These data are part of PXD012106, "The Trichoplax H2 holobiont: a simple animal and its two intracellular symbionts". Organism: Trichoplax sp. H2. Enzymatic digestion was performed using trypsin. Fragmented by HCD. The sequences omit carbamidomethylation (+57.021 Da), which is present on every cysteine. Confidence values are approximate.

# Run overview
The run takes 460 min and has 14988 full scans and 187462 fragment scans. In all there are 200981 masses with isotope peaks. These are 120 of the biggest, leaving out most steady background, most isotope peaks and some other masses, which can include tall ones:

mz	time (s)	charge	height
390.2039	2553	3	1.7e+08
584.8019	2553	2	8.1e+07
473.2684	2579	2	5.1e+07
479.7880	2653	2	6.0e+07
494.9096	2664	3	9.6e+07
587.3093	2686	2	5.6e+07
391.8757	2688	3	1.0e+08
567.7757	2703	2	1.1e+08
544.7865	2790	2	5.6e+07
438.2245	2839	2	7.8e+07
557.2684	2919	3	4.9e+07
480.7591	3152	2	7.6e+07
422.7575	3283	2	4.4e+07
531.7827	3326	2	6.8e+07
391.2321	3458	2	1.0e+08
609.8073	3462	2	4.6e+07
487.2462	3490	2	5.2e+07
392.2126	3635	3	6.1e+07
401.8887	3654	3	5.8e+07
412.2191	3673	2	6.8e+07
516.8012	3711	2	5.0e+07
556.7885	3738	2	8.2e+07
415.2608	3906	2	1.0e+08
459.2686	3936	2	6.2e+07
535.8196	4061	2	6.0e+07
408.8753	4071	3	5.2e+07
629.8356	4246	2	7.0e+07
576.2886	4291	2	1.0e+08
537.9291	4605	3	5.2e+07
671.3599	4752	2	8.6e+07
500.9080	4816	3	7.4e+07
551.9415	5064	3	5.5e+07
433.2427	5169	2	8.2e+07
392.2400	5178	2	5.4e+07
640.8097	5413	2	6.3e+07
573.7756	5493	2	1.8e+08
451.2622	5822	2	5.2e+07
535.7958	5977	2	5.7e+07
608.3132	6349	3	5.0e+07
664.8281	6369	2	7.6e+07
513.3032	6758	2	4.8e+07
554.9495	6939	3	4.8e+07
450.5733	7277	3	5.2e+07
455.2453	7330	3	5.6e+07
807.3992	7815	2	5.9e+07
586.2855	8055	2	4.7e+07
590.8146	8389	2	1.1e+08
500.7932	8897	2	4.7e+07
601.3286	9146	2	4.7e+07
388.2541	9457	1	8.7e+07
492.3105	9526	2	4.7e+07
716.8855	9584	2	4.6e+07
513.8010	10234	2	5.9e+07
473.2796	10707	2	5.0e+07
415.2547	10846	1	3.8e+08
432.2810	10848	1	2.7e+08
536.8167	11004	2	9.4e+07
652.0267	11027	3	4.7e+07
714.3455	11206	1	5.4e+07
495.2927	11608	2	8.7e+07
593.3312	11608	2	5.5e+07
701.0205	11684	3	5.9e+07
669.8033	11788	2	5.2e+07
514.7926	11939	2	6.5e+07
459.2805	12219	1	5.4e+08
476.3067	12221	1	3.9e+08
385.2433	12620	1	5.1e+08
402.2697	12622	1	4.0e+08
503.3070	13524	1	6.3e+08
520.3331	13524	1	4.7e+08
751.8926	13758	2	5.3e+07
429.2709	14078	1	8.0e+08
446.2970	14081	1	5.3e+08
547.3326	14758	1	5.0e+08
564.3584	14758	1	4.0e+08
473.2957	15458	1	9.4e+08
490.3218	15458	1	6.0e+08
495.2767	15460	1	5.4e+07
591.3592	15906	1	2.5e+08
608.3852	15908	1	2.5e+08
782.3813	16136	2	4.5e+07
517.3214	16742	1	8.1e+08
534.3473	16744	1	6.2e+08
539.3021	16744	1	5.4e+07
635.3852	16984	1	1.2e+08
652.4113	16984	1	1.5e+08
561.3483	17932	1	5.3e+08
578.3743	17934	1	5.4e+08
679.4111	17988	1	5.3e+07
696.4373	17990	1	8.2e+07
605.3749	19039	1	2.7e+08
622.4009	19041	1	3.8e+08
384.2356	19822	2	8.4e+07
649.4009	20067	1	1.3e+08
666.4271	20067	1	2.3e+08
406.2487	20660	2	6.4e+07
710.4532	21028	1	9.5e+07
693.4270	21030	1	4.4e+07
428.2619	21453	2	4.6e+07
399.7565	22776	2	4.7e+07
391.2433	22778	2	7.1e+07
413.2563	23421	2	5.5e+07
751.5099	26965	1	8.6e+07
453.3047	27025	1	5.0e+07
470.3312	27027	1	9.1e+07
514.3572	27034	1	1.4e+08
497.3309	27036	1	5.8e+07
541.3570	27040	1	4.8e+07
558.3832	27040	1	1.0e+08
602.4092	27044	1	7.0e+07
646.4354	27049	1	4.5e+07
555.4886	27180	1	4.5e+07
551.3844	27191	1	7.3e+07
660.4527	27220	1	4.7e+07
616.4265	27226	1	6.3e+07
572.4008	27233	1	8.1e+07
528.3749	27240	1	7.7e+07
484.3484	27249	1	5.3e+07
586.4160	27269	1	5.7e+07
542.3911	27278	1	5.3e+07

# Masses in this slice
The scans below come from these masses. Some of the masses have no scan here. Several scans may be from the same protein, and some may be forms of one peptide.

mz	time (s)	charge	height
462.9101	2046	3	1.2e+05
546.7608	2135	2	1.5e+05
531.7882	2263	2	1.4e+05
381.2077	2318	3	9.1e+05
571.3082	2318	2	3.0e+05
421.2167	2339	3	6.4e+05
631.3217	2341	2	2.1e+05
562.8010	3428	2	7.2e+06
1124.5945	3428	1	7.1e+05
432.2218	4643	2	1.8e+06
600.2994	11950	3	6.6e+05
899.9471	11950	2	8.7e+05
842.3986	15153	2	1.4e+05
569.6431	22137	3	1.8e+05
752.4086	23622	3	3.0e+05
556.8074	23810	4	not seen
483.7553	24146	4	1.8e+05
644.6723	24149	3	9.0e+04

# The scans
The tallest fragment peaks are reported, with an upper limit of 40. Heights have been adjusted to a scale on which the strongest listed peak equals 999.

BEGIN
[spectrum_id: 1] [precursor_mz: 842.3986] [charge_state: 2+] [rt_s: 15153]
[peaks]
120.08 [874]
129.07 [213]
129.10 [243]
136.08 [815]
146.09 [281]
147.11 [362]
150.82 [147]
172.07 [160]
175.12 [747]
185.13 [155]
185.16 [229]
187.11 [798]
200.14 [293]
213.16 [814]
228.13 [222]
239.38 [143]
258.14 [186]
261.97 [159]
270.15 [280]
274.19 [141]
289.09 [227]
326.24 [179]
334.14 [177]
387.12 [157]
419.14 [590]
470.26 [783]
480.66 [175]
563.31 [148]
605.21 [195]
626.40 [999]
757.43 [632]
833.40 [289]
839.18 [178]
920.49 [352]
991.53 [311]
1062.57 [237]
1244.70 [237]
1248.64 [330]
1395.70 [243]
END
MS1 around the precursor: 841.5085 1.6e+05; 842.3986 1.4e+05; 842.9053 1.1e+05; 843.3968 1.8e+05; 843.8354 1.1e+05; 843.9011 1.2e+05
Fragment assignments: y1 175.12; y5 626.40; y6 757.43; y7 920.49; y8 991.53; y9 1062.57; y11 1248.64; y12 1395.70; b2 289.09; b3-NH3 419.14; b5-NH3 605.21; parent-H2O++ 833.40; FAD internal 334.14; F immonium 120.08; Y immonium 136.08
Putative peptide: QCFADAAYMPILQR
Estimated probability: 90%

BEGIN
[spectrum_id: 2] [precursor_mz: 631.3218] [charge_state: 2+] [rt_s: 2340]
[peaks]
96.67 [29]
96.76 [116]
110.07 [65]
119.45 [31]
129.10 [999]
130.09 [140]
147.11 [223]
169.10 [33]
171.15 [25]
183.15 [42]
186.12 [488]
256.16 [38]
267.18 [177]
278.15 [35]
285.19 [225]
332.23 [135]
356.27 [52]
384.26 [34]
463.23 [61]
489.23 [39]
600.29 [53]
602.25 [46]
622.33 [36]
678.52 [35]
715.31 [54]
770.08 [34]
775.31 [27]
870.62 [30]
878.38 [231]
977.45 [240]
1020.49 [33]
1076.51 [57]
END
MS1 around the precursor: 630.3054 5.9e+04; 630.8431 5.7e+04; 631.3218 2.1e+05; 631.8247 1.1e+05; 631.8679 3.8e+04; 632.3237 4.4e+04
Fragment assignments: y1 147.11; y2 278.15; y4 463.23; y5 600.29; y6 715.31; y7 878.38; y8 977.45; y8++ 489.23; y9 1076.51; b2 186.12; b3 285.19; b4 384.26; y1-H2O 129.10; y1-NH3 130.09; b2-NH3 169.10; b3-H2O 267.18; a4 356.27; H immonium 110.07
Putative peptide: GKVVYDHGQMK
Estimated probability: 99%

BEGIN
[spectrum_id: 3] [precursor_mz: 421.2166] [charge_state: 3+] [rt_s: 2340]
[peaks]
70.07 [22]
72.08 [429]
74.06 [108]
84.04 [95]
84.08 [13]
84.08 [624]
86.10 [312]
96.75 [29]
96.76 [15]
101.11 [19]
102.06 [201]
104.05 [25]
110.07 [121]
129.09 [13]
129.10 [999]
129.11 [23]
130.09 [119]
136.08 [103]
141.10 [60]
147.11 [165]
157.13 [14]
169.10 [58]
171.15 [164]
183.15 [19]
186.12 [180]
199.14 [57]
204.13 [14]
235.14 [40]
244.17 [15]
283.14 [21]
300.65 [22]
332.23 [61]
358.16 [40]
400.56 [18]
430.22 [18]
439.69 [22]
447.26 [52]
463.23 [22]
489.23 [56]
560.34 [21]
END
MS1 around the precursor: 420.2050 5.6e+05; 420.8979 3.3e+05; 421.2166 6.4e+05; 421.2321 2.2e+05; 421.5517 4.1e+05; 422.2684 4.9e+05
The same neutral mass as scan 2, at another charge and at about the same time. The peaks in common include scan 2's b2, y1, y4 and y8++.
Fragment assignments: y1 147.11; y1++ 74.06; y4 463.23; y5++ 300.65; y6++ 358.16; y7++ 439.69; y8++ 489.23; b2 186.12; y1-H2O 129.10; y1-NH3 130.09; b2-NH3 169.10; V immonium 72.08; Q-NH3 immonium 84.04; K-NH3 immonium 84.08; K immonium 101.11; M immonium 104.05; H immonium 110.07; Y immonium 136.08
Putative peptide: GKVVYDHGQMK
Estimated probability: 99%

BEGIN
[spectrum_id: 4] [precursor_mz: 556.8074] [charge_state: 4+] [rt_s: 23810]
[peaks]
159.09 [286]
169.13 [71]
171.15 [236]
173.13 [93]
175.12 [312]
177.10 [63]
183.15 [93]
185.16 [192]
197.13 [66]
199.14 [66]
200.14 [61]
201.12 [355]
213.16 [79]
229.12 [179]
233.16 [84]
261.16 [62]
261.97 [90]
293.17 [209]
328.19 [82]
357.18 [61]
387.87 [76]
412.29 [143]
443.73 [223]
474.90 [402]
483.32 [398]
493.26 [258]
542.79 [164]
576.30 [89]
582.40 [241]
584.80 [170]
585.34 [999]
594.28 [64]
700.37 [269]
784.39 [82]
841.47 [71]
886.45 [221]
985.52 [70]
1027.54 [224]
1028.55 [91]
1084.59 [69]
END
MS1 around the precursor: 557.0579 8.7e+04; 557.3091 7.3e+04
Fragment assignments: y1 175.12; y5 585.34; y5++ 293.17; y6 700.37; y7 886.45; y7++ 443.73; y8 985.52; y8++ 493.26; y9 1084.59; y9++ 542.79; b4 412.29; b5 483.32; b6 582.40; b9 841.47; b11 1027.54; y14-H2O++ 784.39; b5-H2O++ 233.16; VV-CO internal 171.15; IV-CO internal 185.16; VV internal 199.14; AK internal 200.14; DI-CO internal 201.12; IV internal 213.16; DI internal 229.12; DIV internal 328.19; W immonium 159.09
Putative peptide: KGIIAVGSDADIVVWDPNAKR
Estimated probability: 99%

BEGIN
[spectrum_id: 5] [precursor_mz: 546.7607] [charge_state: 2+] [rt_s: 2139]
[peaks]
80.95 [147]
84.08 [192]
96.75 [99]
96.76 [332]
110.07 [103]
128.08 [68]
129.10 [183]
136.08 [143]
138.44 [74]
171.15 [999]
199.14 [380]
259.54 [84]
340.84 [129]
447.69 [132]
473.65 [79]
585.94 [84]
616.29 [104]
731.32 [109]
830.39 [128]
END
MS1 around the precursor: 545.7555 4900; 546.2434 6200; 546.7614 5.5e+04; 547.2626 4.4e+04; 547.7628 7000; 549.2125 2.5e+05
Fragment assignments: y5 616.29; y6 731.32; y7++ 447.69; b2 199.14; y1-H2O 129.10; a2 171.15; K-NH3 immonium 84.08; H immonium 110.07; Y immonium 136.08
Putative peptide: VVYDHGQM[Oxidation]K
Estimated probability: 90%

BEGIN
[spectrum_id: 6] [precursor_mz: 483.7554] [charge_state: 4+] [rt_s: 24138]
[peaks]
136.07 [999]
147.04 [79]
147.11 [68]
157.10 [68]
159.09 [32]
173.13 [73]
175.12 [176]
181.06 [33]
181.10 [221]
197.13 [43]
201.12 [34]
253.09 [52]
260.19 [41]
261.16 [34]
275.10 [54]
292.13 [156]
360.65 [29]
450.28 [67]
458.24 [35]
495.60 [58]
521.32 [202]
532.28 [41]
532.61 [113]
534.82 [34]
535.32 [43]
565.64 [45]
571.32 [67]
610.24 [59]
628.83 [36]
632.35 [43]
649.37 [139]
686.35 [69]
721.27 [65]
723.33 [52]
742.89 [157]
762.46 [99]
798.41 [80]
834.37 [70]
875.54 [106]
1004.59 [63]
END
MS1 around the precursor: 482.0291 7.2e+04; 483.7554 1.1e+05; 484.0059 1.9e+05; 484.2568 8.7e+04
Fragment assignments: y1 175.12; y3 450.28; y4 521.32; y4++ 261.16; y5 649.37; y6 762.46; y7 875.54; y8 1004.59; y9++ 571.32; y10++ 628.83; y11++ 686.35; y12++ 742.89; y12+++ 495.60; b2 157.10; y5-NH3 632.35; y13-NH3++ 798.41; DH internal 253.09; YQ internal 292.13; Y immonium 136.07
Putative peptide: GVYQLDDHELLQAFKR
Estimated probability: 99%

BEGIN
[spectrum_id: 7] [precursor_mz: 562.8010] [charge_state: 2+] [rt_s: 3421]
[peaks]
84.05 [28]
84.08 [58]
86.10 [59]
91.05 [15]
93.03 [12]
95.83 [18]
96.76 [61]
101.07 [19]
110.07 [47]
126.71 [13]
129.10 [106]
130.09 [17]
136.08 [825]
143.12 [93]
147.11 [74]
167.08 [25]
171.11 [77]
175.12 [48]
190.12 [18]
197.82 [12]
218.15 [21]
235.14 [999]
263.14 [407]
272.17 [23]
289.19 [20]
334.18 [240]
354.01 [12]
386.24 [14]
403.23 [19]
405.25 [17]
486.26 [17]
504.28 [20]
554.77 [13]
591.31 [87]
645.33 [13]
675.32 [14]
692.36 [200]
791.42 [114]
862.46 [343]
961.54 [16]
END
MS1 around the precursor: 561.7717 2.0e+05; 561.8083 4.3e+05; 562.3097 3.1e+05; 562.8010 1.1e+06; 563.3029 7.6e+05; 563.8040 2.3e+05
Fragment assignments: y1 147.11; y2 218.15; y3 289.19; y4 403.23; y5 504.28; y6 591.31; y7 692.36; y8 791.42; y9 862.46; y10 961.54; b2 263.14; b3 334.18; y1-H2O 129.10; y1-NH3 130.09; y5-H2O 486.26; a2 235.14; VA-CO internal 143.12; VA internal 171.11; K-NH3 immonium 84.08; Y immonium 136.08
Putative peptide: YVAVTSTNAAK
Estimated probability: 99%

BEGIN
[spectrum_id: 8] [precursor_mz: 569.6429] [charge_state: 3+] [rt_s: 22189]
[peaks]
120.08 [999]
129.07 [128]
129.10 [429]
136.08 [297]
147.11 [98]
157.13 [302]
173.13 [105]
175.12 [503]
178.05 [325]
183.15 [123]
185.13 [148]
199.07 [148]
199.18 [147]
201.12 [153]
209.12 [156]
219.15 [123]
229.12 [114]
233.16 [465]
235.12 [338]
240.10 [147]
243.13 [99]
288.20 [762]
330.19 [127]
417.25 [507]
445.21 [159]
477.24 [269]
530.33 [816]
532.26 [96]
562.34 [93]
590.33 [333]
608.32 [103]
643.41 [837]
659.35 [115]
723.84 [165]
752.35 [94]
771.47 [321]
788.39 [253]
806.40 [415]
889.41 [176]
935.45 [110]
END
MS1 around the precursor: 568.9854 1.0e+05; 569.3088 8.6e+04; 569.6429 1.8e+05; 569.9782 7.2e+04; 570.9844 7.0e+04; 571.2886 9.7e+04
Fragment assignments: none
Putative peptide: no confident match

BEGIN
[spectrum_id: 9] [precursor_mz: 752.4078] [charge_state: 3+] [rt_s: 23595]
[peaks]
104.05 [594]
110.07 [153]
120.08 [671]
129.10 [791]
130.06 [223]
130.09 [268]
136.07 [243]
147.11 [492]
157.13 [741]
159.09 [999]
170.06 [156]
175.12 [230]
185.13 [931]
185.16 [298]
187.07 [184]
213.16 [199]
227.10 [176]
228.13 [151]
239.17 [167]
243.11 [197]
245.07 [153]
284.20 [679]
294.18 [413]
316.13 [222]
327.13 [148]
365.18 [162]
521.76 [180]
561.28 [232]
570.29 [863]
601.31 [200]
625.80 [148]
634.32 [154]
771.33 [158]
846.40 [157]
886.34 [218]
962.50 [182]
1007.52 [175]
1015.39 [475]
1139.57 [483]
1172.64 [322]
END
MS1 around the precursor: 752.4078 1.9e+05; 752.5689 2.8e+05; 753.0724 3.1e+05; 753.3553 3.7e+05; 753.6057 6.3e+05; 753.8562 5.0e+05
Fragment assignments: y1 147.11; y3 365.18; y5 601.31; y8 962.50; y10 1172.64; b2 185.13; b3 284.20; y1-H2O 129.10; y1-NH3 130.09; a2 157.13; M immonium 104.05; H immonium 110.07; Y immonium 136.07
Putative peptide: AIVLANQVNCPLYVVHVMSK
Estimated probability: 90%

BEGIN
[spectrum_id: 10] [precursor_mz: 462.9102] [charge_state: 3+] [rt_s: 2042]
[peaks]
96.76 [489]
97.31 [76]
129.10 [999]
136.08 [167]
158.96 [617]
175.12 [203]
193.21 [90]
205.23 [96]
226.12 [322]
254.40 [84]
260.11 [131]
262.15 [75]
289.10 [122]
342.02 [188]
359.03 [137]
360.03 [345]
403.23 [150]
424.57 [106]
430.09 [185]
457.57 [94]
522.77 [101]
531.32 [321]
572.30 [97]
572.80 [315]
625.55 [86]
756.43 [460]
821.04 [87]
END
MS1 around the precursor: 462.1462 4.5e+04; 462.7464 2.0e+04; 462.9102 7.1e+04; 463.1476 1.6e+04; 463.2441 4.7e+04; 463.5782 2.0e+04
Fragment assignments: y1 175.12; y3 403.23; y4 531.32; y6 756.43; y9++ 572.30; y10+++ 424.57; b2-H2O 226.12
Putative peptide: DKVCQPQKVER
Estimated probability: 98%

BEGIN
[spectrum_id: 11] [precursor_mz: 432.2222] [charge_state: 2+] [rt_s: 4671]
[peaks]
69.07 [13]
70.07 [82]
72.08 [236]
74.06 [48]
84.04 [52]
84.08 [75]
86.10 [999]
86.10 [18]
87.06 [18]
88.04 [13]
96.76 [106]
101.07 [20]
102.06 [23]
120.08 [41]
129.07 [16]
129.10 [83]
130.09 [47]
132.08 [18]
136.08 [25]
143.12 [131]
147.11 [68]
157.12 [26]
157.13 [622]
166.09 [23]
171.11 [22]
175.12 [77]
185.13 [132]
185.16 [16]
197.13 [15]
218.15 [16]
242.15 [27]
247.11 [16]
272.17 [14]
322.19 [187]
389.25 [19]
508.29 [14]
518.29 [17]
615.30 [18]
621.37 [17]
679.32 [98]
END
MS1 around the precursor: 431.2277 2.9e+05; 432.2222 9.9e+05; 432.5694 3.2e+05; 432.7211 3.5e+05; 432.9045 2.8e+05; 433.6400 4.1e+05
Fragment assignments: y1 175.12; y2 322.19; y6 679.32; b2 185.13; b3 242.15; a2 157.13; GA-CO internal 101.07; GA internal 129.07; LG-CO internal 143.12; LG internal 171.11; L/I immonium 86.10; N immonium 87.06; D immonium 88.04; F immonium 120.08
Putative peptide: ALGANDFR
Estimated probability: 80%

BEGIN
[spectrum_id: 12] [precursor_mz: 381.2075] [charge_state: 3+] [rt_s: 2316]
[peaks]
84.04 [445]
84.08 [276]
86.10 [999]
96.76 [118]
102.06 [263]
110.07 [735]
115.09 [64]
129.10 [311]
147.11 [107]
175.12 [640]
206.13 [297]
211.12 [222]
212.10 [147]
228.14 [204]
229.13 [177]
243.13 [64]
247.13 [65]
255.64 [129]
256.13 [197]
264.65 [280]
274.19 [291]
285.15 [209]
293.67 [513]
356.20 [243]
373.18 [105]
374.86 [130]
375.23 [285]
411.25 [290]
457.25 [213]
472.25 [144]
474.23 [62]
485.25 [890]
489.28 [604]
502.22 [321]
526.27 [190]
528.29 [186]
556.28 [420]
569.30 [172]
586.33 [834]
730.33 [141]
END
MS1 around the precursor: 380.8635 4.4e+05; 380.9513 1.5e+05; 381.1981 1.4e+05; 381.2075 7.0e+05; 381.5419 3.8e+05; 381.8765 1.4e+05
Fragment assignments: y1 175.12; y3 375.23; y4 489.28; y5 586.33; y5++ 293.67; b2 228.14; b3 356.20; b4 485.25; b4++ 243.13; b5 556.28; y4-NH3 472.25; y5-NH3 569.30; y5-NH3++ 285.15; b2-NH3 211.12; a4 457.25; a5 528.29; PN internal 212.10; E-H2O immonium 84.04; L/I immonium 86.10; E immonium 102.06
Putative peptide: ARQEAPNSIR
Estimated probability: 99%
Apparently also in the isolation window: TRDEIDHVR (3+), giving y2 274.19; b3 373.18; y3 411.25; b4 502.22; y4 526.27; b6 730.33

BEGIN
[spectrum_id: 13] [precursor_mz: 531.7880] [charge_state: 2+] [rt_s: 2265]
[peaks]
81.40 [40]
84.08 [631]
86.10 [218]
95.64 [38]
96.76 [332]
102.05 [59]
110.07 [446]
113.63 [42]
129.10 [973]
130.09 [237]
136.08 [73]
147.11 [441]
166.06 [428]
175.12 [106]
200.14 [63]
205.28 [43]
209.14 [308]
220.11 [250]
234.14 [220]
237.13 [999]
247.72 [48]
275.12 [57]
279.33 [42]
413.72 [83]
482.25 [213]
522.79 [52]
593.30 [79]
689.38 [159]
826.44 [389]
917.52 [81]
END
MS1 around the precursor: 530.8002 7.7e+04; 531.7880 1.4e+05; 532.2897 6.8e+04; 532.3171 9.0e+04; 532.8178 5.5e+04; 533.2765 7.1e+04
Fragment assignments: none
Putative peptide: not identified

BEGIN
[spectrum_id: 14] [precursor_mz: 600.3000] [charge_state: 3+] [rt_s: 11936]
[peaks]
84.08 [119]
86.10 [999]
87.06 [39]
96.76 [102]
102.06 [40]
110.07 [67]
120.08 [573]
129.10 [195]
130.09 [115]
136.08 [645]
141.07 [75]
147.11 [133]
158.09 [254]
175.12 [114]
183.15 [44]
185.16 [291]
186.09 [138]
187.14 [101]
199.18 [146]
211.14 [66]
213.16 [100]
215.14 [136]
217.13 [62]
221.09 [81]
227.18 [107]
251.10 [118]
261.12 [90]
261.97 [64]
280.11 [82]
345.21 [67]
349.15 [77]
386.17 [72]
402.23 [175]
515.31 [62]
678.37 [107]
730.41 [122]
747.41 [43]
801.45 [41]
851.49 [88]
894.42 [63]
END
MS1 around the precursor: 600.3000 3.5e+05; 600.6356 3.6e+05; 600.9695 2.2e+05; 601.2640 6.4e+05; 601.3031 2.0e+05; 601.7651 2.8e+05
Fragment assignments: y1 147.11; y3 345.21; y4 402.23; y5 515.31; y7 730.41; y8 801.45; b2 213.16; y1-H2O 129.10; y1-NH3 130.09; a2 185.16; YG internal 221.09; K-NH3 immonium 84.08; L/I immonium 86.10; F immonium 120.08; Y immonium 136.08
Putative peptide: IVDYGDSFTASQLGPTK
Estimated probability: 90%

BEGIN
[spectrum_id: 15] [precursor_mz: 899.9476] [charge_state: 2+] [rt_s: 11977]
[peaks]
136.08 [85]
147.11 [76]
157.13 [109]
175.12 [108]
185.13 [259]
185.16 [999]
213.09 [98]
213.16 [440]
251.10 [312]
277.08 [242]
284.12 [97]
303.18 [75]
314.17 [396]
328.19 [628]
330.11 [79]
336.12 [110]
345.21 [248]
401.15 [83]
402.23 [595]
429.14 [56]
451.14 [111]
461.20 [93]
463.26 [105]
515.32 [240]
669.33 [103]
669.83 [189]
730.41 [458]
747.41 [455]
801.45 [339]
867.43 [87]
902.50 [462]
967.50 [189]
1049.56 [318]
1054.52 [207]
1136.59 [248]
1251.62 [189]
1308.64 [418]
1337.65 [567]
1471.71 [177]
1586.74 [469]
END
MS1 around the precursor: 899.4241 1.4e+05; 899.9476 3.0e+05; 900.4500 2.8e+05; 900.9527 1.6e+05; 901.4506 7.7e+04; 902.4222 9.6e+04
The same neutral mass as scan 14, at another charge. The peaks in common include scan 14's b2, y1, y3, y4, y5, y7 and y8.
Fragment assignments: y1 147.11; y3 345.21; y4 402.23; y5 515.32; y7 730.41; y8 801.45; y9 902.50; y10 1049.56; y11 1136.59; y12 1251.62; y13 1308.64; y14 1471.71; y15 1586.74; b2 213.16; b3 328.19; a2 185.16; DYG internal 336.12; DYGD internal 451.14; Y immonium 136.08
Putative peptide: IVDYGDSFTASQLGPTK
Estimated probability: 99%

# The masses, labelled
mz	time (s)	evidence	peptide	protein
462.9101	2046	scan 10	DKVCQPQKVER	dihydropyrimidinase (B3RL36)
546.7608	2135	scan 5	VVYDHGQM[Oxidation]K	dihydropyrimidinase (B3RL36)
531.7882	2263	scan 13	unassigned	-
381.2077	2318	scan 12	ARQEAPNSIR	DM10 domain-containing protein (B3RIX3)
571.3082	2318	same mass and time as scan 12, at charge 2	ARQEAPNSIR	DM10 domain-containing protein (B3RIX3)
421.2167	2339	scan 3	GKVVYDHGQMK	dihydropyrimidinase (B3RL36)
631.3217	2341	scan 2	GKVVYDHGQMK	dihydropyrimidinase (B3RL36)
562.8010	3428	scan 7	YVAVTSTNAAK	dihydropyrimidinase (B3RL36)
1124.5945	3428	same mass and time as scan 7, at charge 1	YVAVTSTNAAK	dihydropyrimidinase (B3RL36)
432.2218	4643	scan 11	ALGANDFR (uncertain)	dihydropyrimidinase (B3RL36), if the peptide is right
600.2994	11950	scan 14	IVDYGDSFTASQLGPTK	DM10 domain-containing protein (B3RIX3)
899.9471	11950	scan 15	IVDYGDSFTASQLGPTK	DM10 domain-containing protein (B3RIX3)
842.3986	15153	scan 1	QCFADAAYMPILQR	dihydropyrimidinase (B3RL36)
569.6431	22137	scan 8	unassigned	-
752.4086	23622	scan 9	AIVLANQVNCPLYVVHVMSK	dihydropyrimidinase (B3RL36)
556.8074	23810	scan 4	KGIIAVGSDADIVVWDPNAKR	dihydropyrimidinase (B3RL36)
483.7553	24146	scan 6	GVYQLDDHELLQAFKR	dihydropyrimidinase (B3RL36)
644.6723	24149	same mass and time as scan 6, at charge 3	GVYQLDDHELLQAFKR	dihydropyrimidinase (B3RL36)

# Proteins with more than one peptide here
- Scans 1, 2, 3, 4, 5, 6, 7, 9 and 10: 8 peptides of dihydropyrimidinase (TRIADDRAFT_63495, B3RL36, Trichoplax adhaerens). These scans cover residues 225-240, 292-311, 433-443, 451-471, 503-513 and 525-549 of its 560 residues. Scan 11 may belong here too.
- Scans 12, 14 and 15: 2 peptides of DM10 domain-containing protein (TRIADDRAFT_51403, B3RIX3, Trichoplax adhaerens). These scans cover residues 77-93 and 201-210 of its 392 residues.